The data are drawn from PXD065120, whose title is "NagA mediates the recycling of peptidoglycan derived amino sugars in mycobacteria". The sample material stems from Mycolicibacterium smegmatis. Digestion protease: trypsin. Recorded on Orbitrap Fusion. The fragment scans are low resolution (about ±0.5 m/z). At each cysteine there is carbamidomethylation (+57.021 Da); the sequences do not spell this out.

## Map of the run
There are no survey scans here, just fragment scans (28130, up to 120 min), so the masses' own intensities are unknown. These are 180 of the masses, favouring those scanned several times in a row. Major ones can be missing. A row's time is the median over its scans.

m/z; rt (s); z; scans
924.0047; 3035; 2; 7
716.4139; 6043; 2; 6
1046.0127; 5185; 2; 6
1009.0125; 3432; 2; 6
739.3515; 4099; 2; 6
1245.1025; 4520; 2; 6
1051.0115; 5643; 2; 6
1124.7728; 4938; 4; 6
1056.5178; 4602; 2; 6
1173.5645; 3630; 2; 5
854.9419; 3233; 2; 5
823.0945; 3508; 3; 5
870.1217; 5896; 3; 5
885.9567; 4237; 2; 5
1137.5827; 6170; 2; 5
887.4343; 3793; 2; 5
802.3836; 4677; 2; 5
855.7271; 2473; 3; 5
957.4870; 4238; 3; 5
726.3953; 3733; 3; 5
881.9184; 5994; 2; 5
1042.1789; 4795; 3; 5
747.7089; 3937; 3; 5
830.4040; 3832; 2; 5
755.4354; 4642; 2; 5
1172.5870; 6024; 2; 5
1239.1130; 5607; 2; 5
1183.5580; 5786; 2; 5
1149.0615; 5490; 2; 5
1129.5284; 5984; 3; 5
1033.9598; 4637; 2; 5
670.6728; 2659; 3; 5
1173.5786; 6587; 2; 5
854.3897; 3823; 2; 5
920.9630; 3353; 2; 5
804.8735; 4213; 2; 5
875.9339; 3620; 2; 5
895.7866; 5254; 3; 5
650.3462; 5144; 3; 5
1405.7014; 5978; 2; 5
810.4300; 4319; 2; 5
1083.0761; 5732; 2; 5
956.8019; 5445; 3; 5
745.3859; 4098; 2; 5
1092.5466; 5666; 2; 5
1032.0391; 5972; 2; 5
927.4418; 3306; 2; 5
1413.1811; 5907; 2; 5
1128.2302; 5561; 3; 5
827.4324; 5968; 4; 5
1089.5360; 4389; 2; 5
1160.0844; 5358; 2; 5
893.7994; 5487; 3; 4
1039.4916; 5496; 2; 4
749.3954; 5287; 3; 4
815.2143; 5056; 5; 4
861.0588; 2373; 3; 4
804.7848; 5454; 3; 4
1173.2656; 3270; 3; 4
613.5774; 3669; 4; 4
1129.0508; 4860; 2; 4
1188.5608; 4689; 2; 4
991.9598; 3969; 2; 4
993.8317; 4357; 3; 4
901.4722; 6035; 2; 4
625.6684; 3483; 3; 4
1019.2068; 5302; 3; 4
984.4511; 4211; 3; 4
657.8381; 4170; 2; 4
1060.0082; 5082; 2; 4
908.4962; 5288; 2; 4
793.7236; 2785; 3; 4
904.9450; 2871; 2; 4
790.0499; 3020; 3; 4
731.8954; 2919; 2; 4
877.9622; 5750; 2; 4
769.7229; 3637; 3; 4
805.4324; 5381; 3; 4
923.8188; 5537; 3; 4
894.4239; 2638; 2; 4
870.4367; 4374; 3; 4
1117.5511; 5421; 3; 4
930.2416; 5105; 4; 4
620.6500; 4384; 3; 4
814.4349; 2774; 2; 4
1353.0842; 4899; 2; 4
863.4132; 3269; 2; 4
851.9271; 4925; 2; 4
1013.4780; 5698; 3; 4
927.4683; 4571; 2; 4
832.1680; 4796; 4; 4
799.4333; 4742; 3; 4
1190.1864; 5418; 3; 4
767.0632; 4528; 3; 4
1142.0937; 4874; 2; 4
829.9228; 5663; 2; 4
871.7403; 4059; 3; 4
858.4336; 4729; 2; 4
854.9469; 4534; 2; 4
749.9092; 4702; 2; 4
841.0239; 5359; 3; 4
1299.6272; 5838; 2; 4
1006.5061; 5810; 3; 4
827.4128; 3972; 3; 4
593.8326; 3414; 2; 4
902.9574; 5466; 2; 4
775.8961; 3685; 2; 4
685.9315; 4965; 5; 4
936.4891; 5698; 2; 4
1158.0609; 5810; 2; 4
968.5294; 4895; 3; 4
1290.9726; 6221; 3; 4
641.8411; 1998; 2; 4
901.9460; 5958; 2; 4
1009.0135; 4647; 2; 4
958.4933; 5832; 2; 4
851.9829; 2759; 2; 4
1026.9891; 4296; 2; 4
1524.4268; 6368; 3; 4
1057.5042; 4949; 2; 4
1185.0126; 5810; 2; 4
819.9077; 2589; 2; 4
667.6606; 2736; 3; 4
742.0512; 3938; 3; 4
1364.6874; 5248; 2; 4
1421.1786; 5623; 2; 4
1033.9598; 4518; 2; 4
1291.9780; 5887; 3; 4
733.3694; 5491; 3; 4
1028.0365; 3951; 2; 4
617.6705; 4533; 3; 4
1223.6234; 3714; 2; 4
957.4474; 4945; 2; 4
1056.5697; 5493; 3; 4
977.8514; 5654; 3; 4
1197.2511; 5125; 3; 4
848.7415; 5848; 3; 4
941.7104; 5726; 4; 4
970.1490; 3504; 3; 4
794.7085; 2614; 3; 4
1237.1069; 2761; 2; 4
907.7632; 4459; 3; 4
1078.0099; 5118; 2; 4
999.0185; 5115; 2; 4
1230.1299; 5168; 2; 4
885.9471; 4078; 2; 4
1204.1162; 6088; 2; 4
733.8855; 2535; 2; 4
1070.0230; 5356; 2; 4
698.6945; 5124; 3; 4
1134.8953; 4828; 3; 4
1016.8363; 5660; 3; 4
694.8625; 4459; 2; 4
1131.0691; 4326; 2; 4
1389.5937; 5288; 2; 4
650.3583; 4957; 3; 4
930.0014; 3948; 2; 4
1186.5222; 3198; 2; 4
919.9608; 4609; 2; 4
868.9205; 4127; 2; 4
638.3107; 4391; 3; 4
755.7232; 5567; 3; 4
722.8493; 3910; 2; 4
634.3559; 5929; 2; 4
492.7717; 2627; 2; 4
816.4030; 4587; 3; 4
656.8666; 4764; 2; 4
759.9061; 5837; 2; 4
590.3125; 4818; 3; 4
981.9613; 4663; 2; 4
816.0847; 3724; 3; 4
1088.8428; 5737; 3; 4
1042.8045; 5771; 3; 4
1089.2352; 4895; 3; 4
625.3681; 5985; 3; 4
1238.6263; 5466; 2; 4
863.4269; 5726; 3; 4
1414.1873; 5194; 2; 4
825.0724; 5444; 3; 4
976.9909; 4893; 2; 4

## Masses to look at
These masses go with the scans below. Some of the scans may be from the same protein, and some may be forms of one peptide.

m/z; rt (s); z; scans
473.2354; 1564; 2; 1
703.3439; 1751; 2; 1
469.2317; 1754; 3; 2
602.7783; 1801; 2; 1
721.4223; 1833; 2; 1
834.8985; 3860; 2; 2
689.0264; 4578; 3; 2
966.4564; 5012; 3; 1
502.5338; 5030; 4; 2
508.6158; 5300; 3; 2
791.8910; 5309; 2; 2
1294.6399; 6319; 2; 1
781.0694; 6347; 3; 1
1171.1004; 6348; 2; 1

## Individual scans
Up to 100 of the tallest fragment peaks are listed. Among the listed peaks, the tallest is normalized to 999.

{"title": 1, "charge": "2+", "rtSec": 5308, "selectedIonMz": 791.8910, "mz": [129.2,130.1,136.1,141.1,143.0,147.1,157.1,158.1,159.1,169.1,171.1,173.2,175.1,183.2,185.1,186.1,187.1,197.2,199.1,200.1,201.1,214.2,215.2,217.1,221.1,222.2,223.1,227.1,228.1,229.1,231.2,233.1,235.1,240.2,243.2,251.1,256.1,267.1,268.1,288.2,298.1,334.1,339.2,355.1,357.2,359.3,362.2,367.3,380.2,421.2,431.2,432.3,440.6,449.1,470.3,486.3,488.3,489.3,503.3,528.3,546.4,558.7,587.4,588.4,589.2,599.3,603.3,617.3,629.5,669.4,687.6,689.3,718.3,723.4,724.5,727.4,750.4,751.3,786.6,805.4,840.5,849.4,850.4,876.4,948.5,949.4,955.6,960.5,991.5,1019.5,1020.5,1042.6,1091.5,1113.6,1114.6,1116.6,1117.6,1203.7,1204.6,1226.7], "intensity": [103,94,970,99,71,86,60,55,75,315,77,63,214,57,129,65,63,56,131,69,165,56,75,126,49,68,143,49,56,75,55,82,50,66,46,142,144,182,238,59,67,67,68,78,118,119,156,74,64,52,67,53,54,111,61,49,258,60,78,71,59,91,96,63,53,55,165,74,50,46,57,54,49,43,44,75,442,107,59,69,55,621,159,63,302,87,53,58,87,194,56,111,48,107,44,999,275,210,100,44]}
Explained peaks:
1116.6 → y10+
136.1 → imm Y
849.4 → y7+
750.4 → y6+
948.5 → y8+
1117.6 → y10+ isotope
488.3 → y4+
175.1 → y1+
1203.7 → y11+
1019.5 → y9+
603.3 → y5+
850.4 → y7+ isotope
362.2 → b3-H2O+
199.1 → b2-H2O+
217.1 → b2+
359.3 → y3+
449.1 → b4-H2O+
751.3 → y6+ isotope
1204.6 → y11+ isotope
949.4 → y8+ isotope
727.4 → y13++
617.3 → b6-H2O+
805.4 → a8+
380.2 → b3+
470.3 → y4-H2O+
489.3 → y4+ isotope
157.1 → y1-H2O+
288.2 → y2+
1020.5 → y9+ isotope
Match: ESYSPAVVFDEALR
Confidence: firm, 99%

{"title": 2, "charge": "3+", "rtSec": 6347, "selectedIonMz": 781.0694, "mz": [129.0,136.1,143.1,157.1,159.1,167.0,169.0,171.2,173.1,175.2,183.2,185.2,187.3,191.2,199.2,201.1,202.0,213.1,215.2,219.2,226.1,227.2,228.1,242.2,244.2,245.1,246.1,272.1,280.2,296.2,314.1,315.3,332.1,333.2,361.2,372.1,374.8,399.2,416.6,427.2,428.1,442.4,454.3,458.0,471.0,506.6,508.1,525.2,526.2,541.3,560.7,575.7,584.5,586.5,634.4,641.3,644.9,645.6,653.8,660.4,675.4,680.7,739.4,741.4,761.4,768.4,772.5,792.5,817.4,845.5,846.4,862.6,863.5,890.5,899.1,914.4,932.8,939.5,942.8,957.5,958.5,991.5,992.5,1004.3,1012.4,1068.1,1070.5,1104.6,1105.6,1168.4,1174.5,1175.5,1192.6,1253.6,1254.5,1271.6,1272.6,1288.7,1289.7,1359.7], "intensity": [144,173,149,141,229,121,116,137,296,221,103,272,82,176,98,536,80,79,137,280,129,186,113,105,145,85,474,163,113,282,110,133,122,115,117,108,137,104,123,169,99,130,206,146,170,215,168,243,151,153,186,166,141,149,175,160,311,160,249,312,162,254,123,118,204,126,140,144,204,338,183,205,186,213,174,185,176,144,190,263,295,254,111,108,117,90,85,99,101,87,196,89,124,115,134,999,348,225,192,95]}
Explained peaks:
1271.6 → y11+
201.1 → b2-H2O+
246.1 → y2+
1272.6 → y11+ isotope
845.5 → y7+
660.4 → y5+
958.5 → y8+
219.2 → b2+
957.5 → b10+
159.1 → imm W
175.2 → y1+
1174.5 → y10+
846.4 → y7+ isotope
191.2 → a2+
939.5 → b10-H2O+
157.1 → y1-H2O+
584.5 → b12++
772.5 → b8+
332.1 → b3+
361.2 → y3+
1175.5 → y10+ isotope
1070.5 → b11+
Match: AFITPNGANAIPSEINAWLDAR
Confidence: firm, 99%

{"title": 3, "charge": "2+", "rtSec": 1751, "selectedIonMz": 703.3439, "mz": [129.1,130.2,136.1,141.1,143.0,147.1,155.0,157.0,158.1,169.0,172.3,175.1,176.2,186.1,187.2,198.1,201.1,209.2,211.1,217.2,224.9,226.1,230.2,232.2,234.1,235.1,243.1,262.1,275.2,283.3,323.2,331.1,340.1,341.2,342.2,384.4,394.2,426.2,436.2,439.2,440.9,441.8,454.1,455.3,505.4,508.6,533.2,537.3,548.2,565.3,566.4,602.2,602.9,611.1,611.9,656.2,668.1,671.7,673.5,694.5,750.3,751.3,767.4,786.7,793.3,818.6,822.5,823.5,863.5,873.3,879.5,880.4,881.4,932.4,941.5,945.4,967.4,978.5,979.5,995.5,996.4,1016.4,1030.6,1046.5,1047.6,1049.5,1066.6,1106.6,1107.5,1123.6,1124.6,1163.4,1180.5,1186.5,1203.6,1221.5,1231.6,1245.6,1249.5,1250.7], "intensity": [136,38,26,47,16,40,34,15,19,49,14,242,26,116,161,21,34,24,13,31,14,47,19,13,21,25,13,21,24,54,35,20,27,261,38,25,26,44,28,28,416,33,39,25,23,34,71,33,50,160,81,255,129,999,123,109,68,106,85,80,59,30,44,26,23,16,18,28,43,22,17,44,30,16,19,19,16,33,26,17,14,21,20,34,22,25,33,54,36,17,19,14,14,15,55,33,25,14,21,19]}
Explained peaks:
611.1 → y11++
440.9 → y7++
175.1 → y1+
565.3 → y4+
186.1 → b2+
694.5 → parent-H2O++
750.3 → y6-NH3+
283.3 → b3+
548.2 → y4-NH3+
169.0 → b2-NH3+
767.4 → y6+
880.4 → y7+
863.5 → y7-NH3+
323.2 → b4-NH3+
1066.6 → y9+
978.5 → y8-NH3+
751.3 → y6-NH3+ isotope
881.4 → y7+ isotope
340.1 → b4+
394.2 → b5-NH3+
136.1 → imm Y
979.5 → y8-NH3+ isotope
1231.6 → b12+
1049.5 → y9-NH3+
331.1 → y2+
Match: ANPGADISDAYRR
Confidence: firm, 99%

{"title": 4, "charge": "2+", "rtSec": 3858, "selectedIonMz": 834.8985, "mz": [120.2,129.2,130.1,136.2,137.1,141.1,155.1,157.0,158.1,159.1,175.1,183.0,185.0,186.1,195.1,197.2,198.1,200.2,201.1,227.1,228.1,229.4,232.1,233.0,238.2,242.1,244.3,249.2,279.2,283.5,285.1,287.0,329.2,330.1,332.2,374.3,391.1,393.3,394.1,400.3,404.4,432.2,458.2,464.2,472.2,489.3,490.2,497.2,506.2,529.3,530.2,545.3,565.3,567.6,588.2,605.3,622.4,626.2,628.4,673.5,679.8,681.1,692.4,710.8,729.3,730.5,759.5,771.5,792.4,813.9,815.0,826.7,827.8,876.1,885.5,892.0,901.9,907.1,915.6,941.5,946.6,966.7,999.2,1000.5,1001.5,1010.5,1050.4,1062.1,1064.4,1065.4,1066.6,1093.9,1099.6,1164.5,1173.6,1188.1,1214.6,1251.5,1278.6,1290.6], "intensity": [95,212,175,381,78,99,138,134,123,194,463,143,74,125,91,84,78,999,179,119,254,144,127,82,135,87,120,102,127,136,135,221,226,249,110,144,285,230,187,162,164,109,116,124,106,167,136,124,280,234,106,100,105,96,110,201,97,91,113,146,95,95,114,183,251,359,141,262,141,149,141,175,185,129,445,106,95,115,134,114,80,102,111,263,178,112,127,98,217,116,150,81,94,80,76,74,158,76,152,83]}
Explained peaks:
200.2 → a2+
175.1 → y1+
136.2 → imm Y
391.1 → b3+
506.2 → b4+
228.1 → b2+
393.3 → y3+
1064.4 → y10+
605.3 → b5+
1278.6 → y12+
1065.4 → y10+ isotope
692.4 → y6+ or a6+
588.2 → b5-NH3+
Match: NLYDVDGVTVAEAM[Oxidation]R
Confidence: firm, 99%

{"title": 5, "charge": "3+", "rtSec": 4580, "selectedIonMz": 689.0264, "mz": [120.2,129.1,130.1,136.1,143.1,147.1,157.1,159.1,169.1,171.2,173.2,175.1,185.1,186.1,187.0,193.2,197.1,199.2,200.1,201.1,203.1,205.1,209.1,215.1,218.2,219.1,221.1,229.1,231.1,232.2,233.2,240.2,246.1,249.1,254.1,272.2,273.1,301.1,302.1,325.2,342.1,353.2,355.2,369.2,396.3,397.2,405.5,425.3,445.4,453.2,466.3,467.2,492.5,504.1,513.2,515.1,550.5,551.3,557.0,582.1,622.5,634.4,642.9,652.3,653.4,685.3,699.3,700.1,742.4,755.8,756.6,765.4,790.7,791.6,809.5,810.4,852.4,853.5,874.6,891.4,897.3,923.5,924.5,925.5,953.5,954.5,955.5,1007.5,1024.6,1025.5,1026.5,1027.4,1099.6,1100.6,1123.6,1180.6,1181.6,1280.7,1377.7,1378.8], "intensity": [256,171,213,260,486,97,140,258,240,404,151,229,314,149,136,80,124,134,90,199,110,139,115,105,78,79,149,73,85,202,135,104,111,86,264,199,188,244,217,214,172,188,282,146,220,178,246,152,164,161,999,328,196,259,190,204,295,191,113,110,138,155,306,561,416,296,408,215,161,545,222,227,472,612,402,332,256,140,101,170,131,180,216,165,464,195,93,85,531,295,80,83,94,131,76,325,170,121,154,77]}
Explained peaks:
466.3 → y4+
791.6 → b16-H2O++
652.3 → y5+
1024.6 → y9+
143.1 → a2+
953.5 → y8+
171.2 → b2+
467.2 → y4+ isotope
1180.6 → y11+
185.1 → y3++
1025.5 → y9+ isotope
355.2 → b4-H2O+
159.1 → imm W
852.4 → y7+
175.1 → y1+
765.4 → y6+
924.5 → b10-H2O+
232.2 → y2+
272.2 → b3+
954.5 → y8+ isotope
1181.6 → y11+ isotope
369.2 → y3+
853.5 → y7+ isotope
557.0 → b12++
215.1 → y2-NH3+
1007.5 → y9-NH3+
1123.6 → y10+
Match: GLTTMNAPVGVATSIWPHGR
Confidence: firm, 99%

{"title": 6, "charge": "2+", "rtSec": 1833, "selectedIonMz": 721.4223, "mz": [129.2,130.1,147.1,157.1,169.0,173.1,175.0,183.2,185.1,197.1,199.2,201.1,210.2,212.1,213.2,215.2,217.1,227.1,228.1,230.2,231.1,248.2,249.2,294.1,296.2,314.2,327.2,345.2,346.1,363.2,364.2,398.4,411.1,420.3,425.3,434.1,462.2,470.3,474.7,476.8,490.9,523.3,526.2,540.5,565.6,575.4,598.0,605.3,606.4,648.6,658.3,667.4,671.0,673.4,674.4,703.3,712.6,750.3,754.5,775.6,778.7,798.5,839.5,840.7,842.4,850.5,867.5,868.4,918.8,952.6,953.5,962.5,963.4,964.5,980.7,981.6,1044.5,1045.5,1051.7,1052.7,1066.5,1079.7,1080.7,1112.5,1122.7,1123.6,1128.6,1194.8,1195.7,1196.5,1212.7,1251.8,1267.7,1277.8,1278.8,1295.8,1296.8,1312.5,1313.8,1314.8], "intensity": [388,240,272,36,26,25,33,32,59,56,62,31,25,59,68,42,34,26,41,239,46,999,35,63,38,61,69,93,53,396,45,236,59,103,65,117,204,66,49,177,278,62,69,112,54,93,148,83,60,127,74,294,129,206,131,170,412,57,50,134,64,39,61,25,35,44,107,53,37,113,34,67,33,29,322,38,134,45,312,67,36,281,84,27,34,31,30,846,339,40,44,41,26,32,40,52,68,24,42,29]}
Explained peaks:
248.2 → y2+
1194.8 → b11+
712.6 → parent-H2O++
363.2 → y3+
129.2 → y1-H2O+
1195.7 → b11+ isotope
980.7 → b9+
667.4 → b6+
1079.7 → b10+
490.9 → b9++
147.1 → y1+
230.2 → y2-H2O+
398.4 → b3+
462.2 → y4+
598.0 → b11++
775.6 → y7+
1044.5 → y10+
648.6 → b12++ or y12-H2O++
952.6 → a9+
540.5 → b10++
867.5 → b8+
575.4 → y5+
345.2 → y3-H2O+ or y6++
1080.7 → b10+ isotope
1296.8 → y12-NH3+
868.4 → b8+ isotope
754.5 → b7+
364.2 → y3+ isotope
1045.5 → y10+ isotope
850.5 → b8-NH3+
1313.8 → y12+
1278.8 → b12-NH3+
981.6 → b9+ isotope
1277.8 → b12-H2O+
1314.8 → y12+ isotope
Match: KLRPGDSLLVDTK
Confidence: firm, 99%

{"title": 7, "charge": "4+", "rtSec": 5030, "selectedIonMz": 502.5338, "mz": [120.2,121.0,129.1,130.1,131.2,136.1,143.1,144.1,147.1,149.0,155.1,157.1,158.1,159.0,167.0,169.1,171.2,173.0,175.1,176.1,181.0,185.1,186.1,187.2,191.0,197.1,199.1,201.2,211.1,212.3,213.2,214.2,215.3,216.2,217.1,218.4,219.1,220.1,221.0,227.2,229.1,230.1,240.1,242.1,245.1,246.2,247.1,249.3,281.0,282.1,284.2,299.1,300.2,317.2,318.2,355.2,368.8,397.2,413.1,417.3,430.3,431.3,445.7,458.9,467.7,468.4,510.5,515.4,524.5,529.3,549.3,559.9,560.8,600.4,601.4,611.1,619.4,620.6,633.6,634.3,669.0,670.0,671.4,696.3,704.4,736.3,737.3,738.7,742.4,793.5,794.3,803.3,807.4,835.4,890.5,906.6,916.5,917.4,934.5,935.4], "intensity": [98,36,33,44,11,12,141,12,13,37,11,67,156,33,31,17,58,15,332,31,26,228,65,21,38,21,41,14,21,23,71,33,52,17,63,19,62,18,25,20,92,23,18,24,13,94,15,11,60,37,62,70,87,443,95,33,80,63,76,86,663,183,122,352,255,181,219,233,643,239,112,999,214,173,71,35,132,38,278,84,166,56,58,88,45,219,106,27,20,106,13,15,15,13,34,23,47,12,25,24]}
Explained peaks:
559.9 → b10++
430.3 → y4+
524.5 → b9++
317.2 → y3+
175.1 → y1+
633.6 → b11++
467.7 → b8++
529.3 → y5+
515.4 → b9-H2O++
185.1 → a2+
736.3 → b6+
431.3 → y4+ isotope
600.4 → y6+
669.0 → b12++
158.1 → y1-NH3+
445.7 → y9++
737.3 → b6+ isotope
120.2 → imm F
246.2 → y2+
229.1 → y2-NH3+
300.2 → a3+ or y3-NH3+
417.3 → b7++
368.8 → b6++
601.4 → y6+ isotope
213.2 → b2+
157.1 → y1-H2O+
671.4 → y7+
704.4 → b13++
934.5 → b8+
Match: LVDRHDPTLAFAAAVLAAR
Confidence: firm, 99%

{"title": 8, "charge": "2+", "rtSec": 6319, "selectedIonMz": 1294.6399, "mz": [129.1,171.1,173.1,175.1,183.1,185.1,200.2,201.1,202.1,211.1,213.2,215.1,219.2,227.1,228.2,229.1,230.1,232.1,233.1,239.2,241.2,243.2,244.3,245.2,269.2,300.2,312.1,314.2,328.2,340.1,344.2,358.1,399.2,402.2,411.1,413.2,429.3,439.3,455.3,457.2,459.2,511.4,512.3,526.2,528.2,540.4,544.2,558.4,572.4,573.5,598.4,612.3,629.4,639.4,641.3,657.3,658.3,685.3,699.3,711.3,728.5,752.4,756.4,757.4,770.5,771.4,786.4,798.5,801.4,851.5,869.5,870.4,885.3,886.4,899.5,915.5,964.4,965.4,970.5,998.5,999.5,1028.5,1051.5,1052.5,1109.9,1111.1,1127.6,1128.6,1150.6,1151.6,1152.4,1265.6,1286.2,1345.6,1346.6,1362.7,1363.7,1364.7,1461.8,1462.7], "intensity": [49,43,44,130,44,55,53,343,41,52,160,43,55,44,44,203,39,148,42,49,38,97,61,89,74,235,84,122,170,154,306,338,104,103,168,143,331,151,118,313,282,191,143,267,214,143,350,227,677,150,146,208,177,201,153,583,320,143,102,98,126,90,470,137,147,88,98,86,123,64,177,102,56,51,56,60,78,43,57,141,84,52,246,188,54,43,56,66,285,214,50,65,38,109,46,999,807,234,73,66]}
Explained peaks:
1362.7 → y13+
1363.7 → y13+ isotope
572.4 → y6+
657.3 → b6+
756.4 → b7+
544.2 → b5+
201.1 → b2+
429.3 → b4+
658.3 → b6+ isotope
1150.6 → y11+
459.2 → y5+
526.2 → b5-H2O+
1051.5 → y10+
300.2 → b3+
1151.6 → y11+ isotope
639.4 → b6-H2O+
1052.5 → y10+ isotope
869.5 → b8+
629.4 → a6+
328.2 → y3-NH3+
573.5 → y6+ isotope
232.1 → y2+
998.5 → b9+
757.4 → b7+ isotope
175.1 → y1+
728.5 → a7+
801.4 → y8+
1345.6 → y13-NH3+
402.2 → y4+
870.4 → b8+ isotope
999.5 → b9+ isotope
964.4 → y9+
1461.8 → y14+
1462.7 → y14+ isotope
1265.6 → y12+
970.5 → a9+
1127.6 → b10+
1346.6 → y13-NH3+ isotope
173.1 → a2+
183.1 → b2-H2O+
965.4 → y9+ isotope
215.1 → y2-NH3+
Match: AEVEDLVLEEVPDVSYNDIGGLGR
Confidence: firm, 99%

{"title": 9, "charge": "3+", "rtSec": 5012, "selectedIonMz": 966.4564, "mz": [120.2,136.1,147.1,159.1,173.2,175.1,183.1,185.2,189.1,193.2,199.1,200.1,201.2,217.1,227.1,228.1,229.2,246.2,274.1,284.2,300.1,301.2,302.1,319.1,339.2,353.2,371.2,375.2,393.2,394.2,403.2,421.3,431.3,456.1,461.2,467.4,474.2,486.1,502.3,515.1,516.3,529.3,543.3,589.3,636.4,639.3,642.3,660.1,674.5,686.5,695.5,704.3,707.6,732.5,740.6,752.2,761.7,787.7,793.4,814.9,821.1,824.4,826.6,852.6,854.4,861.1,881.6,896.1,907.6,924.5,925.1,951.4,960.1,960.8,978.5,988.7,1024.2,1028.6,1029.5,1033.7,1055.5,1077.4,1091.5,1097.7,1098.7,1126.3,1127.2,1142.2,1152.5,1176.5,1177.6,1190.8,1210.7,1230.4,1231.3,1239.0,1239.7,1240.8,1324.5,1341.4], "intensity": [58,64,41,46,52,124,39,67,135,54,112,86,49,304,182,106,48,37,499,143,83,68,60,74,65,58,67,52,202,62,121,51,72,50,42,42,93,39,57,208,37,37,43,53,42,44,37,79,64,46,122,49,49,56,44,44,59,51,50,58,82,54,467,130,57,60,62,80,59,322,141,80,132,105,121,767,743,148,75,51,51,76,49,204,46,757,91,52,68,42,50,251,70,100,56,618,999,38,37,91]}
Explained peaks:
988.7 → y20++
1126.3 → y23++
1024.2 → y21++
1239.0 → y25++
274.1 → b3+
826.6 → y25+++
924.5 → y18++
217.1 → b2+
1190.8 → y24++
1097.7 → y22++
393.2 → a4+
1028.6 → y9+
189.1 → a2+
960.1 → y19++
852.6 → y16++
175.1 → y1+
403.2 → b4-H2O+
199.1 → b2-H2O+
960.8 → parent-H2O+++
1341.4 → y27++
896.1 → y17++
1029.5 → y9+ isotope
120.2 → imm F
704.3 → b7+
1176.5 → b13-H2O+
246.2 → a3+
Match: SEGFPEGFAGAGSGSLSSEDAAELEALRR
Confidence: firm, 99%

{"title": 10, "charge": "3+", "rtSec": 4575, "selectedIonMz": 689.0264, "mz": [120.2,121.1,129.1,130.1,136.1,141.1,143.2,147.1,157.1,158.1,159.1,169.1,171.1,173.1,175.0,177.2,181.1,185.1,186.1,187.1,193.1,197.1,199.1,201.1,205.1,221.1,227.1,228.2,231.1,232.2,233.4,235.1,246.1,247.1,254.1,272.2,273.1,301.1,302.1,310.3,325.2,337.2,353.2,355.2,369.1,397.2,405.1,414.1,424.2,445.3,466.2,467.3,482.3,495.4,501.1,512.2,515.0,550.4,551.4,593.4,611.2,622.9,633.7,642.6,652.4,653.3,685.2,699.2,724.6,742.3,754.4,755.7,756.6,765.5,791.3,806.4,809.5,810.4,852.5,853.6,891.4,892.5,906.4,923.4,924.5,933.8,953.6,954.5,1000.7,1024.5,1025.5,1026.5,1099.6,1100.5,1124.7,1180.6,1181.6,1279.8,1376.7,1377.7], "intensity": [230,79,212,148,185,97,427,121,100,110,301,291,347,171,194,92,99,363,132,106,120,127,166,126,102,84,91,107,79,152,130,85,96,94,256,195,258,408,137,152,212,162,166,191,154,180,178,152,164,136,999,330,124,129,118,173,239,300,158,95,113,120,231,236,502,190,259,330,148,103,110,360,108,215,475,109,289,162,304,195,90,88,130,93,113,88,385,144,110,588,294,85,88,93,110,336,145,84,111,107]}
Same precursor as scan 5 and at about the same time. The peaks in common include scan 5's y3++, y4+, y5+, y6+, y7+, y8+, y9+ and y11+.
Explained peaks:
466.2 → y4+
1024.5 → y9+
652.4 → y5+
143.2 → a2+
953.6 → y8+
185.1 → y3++
171.1 → b2+
1180.6 → y11+
467.3 → y4+ isotope
852.5 → y7+
159.1 → imm W
1025.5 → y9+ isotope
254.1 → b3-H2O+
765.5 → y6+
853.6 → y7+ isotope
272.2 → b3+
175.0 → y1+
355.2 → b4-H2O+
653.3 → y5+ isotope
369.1 → y3+
232.2 → y2+
724.6 → y14++
1181.6 → y11+ isotope
954.5 → y8+ isotope
924.5 → b10-H2O+
1376.7 → y13+
158.1 → y1-NH3+
1377.7 → y13+ isotope
157.1 → y1-H2O+
1279.8 → y12+
Match: GLTTMNAPVGVATSIWPHGR
Confidence: firm, 99%

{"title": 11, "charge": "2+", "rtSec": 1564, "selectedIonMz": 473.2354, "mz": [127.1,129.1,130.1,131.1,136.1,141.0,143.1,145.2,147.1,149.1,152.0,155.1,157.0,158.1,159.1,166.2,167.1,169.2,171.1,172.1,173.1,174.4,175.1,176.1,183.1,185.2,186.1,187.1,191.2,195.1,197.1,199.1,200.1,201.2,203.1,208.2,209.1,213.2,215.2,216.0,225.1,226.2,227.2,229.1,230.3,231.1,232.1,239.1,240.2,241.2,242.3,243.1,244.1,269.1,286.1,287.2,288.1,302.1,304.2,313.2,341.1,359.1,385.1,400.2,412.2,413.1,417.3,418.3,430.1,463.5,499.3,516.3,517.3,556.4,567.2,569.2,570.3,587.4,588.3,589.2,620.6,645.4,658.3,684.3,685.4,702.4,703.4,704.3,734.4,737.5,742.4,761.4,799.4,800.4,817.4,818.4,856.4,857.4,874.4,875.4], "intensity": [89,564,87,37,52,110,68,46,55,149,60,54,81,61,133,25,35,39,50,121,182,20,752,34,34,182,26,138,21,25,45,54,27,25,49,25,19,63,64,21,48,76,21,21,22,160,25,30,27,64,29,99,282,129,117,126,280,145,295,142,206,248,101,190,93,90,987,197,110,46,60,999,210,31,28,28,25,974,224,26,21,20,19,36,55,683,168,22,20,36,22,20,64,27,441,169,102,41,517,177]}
Explained peaks:
516.3 → y4+
417.3 → y3+
587.4 → y5+
175.1 → y1+
702.4 → y6+
129.1 → b2+
874.4 → y8+
817.4 → y7+
304.2 → y2+
244.1 → b3+
359.1 → b4+
588.3 → y5+ isotope
517.3 → y4+ isotope
341.1 → b4-H2O+
418.3 → y3+ isotope
400.2 → y3-NH3+ or y7-H2O++
875.4 → y8+ isotope
818.4 → y7+ isotope
703.4 → y6+ isotope
287.2 → y2-NH3+
286.1 → y2-H2O+
430.1 → b5+
856.4 → y8-H2O+
412.2 → b5-H2O+
157.0 → y1-H2O+
226.2 → b3-H2O+
799.4 → y7-H2O+
499.3 → y4-NH3+
685.4 → y6-NH3+
Match: AGDDAVLER
Confidence: firm, 99%

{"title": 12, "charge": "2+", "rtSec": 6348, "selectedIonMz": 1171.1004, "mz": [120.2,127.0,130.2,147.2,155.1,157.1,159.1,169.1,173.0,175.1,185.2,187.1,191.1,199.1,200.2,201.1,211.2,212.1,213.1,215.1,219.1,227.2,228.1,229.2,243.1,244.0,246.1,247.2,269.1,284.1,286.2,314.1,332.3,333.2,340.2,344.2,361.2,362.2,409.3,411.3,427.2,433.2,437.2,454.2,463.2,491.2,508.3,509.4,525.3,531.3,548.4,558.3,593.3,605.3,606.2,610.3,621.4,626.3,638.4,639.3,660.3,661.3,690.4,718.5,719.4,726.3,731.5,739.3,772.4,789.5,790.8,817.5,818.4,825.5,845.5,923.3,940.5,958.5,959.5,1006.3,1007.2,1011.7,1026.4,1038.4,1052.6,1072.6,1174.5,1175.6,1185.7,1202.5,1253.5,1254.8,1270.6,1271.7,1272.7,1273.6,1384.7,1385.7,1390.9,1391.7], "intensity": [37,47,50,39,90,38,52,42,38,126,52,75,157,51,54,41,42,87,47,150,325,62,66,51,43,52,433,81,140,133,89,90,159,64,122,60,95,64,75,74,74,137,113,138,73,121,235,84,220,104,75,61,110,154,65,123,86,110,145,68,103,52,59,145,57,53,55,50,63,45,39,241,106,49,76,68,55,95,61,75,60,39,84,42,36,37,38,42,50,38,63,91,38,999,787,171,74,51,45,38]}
The same neutral mass as scan 2, at another charge and at about the same time. Recurring here: scan 2's y1+, y2+, y3+, y5+, y7+, y8+, y10+ and y11+.
Explained peaks:
1271.7 → y11+
1272.7 → y11+ isotope
246.1 → y2+
219.1 → b2+
332.3 → b3+
191.1 → a2+
433.2 → b4+
175.1 → y1+
626.3 → b6-H2O+
660.3 → y5+
958.5 → y8+
361.2 → y3+
1254.8 → b13+
314.1 → b3-H2O+
845.5 → y7+
1384.7 → y12+
228.1 → y2-H2O+
772.4 → b8+
959.5 → y8+ isotope
344.2 → y3-NH3+
731.5 → y6+
661.3 → y5+ isotope
159.1 → imm W
1385.7 → y12+ isotope
157.1 → y1-H2O+
1174.5 → y10+
120.2 → imm F
1052.6 → b11-H2O+
Match: AFITPNGANAIPSEINAWLDAR
Confidence: firm, 99%

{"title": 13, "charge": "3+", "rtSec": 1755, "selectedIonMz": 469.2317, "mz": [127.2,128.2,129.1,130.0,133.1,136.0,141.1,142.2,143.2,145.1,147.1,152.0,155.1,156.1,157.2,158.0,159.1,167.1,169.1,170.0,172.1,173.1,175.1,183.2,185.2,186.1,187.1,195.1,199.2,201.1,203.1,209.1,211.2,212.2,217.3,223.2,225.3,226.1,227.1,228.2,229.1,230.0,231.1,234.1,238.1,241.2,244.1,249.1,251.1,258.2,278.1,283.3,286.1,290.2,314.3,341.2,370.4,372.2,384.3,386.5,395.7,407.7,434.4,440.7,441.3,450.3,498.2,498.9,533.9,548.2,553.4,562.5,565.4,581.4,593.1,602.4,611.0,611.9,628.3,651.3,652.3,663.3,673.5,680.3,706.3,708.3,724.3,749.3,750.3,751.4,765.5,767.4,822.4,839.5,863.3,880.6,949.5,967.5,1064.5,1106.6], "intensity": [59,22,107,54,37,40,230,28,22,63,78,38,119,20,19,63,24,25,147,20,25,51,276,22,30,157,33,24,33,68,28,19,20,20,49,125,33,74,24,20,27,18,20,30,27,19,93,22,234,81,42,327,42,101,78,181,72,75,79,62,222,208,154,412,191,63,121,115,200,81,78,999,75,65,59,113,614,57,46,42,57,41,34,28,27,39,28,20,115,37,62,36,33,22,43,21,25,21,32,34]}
The same neutral mass as scan 3, at another charge and at about the same time. Shared peaks include that scan's b2+, y1+, y4+, y6+, y7+, y7++ and y11++.
Explained peaks:
562.5 → y10++
611.0 → y11++
440.7 → y7++
283.3 → b3+ or y4++
175.1 → y1+
407.7 → y11+++
533.9 → y9++
186.1 → b2+
169.1 → b2-NH3+
498.2 → y8++
548.2 → y4-NH3+
384.3 → y6++
565.4 → y4+
136.0 → imm Y
767.4 → y6+
680.3 → y5+
880.6 → y7+
Match: ANPGADISDAYRR
Confidence: firm, 99%

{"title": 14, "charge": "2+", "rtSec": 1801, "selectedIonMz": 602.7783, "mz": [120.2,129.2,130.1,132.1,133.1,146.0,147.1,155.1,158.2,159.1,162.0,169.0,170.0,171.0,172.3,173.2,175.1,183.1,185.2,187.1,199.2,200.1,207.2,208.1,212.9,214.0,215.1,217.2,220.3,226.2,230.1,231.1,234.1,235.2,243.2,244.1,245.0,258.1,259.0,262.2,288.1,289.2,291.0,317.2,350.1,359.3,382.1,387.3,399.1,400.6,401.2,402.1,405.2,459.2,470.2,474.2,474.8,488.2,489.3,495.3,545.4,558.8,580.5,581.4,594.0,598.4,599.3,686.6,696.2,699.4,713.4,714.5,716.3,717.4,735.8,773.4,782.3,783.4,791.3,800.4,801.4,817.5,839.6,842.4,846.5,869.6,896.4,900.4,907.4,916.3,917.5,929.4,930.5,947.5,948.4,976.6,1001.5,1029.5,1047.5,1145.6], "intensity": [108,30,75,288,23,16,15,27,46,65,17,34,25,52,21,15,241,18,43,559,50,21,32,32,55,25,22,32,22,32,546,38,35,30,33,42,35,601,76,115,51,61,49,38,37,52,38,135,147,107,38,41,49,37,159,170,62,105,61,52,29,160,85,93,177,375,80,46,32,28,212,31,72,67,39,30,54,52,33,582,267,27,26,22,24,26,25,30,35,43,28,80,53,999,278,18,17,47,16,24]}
Explained peaks:
947.5 → y8+
258.1 → b2+
800.4 → y7+
230.1 → a2+
598.4 → y5+
948.4 → y8+ isotope
801.4 → y7+ isotope
175.1 → y1+
713.4 → y6+
594.0 → parent-H2O++
474.2 → b4-H2O+
470.2 → y4+
399.1 → y3+
387.3 → b3-H2O+
262.2 → y2+
120.2 → imm F
400.6 → y7++
581.4 → y5-NH3+
929.4 → y8-H2O+
599.3 → y5+ isotope
159.1 → imm W
782.3 → y7-H2O+
405.2 → b3+
158.2 → y1-NH3+
244.1 → y2-H2O+
714.5 → y6+ isotope
Match: AWFSDQAHSR
Confidence: firm, 99%

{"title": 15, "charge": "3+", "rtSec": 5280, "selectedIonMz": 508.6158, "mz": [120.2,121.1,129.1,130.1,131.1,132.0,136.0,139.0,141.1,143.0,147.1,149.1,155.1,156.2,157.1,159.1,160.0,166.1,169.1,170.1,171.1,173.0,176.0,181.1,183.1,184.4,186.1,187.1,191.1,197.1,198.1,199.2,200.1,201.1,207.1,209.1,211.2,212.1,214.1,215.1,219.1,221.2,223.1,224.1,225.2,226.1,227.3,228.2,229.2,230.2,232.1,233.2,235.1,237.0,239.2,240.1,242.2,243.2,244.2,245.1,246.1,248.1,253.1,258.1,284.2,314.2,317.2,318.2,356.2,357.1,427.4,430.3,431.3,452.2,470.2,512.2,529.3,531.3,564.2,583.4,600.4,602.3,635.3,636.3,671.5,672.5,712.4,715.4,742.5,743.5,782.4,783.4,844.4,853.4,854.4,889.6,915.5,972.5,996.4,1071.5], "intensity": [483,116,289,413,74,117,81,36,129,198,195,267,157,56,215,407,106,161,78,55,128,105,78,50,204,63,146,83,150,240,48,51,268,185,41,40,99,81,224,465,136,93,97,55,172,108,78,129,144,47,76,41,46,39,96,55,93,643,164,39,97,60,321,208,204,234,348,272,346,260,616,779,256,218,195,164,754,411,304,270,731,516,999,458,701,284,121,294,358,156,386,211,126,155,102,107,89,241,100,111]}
Relative to scan 7, the neutral mass is about 483.28 Da lighter. Recurring here: scan 7's y2+, y3+, y4+, y5+, y6+ and y7+. Shifted by that mass, divided by the ion's charge: that scan's b6+ to 253.1 (b2+ here), b12++ to 427.4 (b8++ here).
Explained peaks:
635.3 → b6+
430.3 → y4+
529.3 → y5+
600.4 → y6+
671.5 → y7+
427.4 → b8++
120.2 → imm F
636.3 → b6+ isotope
159.1 → y3++
782.4 → b7+
742.5 → y8+
317.2 → y3+
253.1 → b2+
564.2 → b5+
672.5 → y7+ isotope
583.4 → y6-NH3+
431.3 → y4+ isotope
157.1 → y1-H2O+
783.4 → b7+ isotope
225.2 → a2+
743.5 → y8+ isotope
853.4 → b8+
229.2 → y2-NH3+
889.6 → y9+
854.4 → b8+ isotope
246.1 → y2+
235.1 → b2-H2O+
Match: HDPTLAFAAAVLAAR
Confidence: firm, 99%

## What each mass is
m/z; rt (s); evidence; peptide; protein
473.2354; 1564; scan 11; AGDDAVLER; N-carbamoyl-L-amino acid hydrolase (A0QRN4)
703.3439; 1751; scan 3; ANPGADISDAYRR; coaE
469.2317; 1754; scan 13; ANPGADISDAYRR; coaE
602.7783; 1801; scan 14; AWFSDQAHSR; N-carbamoyl-L-amino acid hydrolase (A0QRN4)
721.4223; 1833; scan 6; KLRPGDSLLVDTK; mpa
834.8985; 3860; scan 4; NLYDVDGVTVAEAM[Oxidation]R; N-carbamoyl-L-amino acid hydrolase (A0QRN4)
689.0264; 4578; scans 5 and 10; GLTTMNAPVGVATSIWPHGR; N-carbamoyl-L-amino acid hydrolase (A0QRN4)
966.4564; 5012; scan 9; SEGFPEGFAGAGSGSLSSEDAAELEALRR; mpa
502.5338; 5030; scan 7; LVDRHDPTLAFAAAVLAAR; N-carbamoyl-L-amino acid hydrolase (A0QRN4)
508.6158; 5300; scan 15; HDPTLAFAAAVLAAR; N-carbamoyl-L-amino acid hydrolase (A0QRN4)
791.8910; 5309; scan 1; ESYSPAVVFDEALR; N-carbamoyl-L-amino acid hydrolase (A0QRN4)
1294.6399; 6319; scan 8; AEVEDLVLEEVPDVSYNDIGGLGR; mpa
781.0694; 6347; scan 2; AFITPNGANAIPSEINAWLDAR; N-carbamoyl-L-amino acid hydrolase (A0QRN4)
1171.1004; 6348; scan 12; AFITPNGANAIPSEINAWLDAR; N-carbamoyl-L-amino acid hydrolase (A0QRN4)

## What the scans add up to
- Scans 1, 2, 4, 5, 7, 10, 11, 12, 14 and 15: 8 peptides of N-carbamoyl-L-amino acid hydrolase (MSMEG_1180, A0QRN4). These scans cover residues 41-50, 150-164, 196-215, 232-250, 265-295 and 320-333 of its 404 residues.
- Scans 6, 8 and 9: 3 peptides of Proteasome-associated ATPase (mpa, A0QZ54). These scans cover residues 7-35, 217-229 and 240-263 of its 613 residues.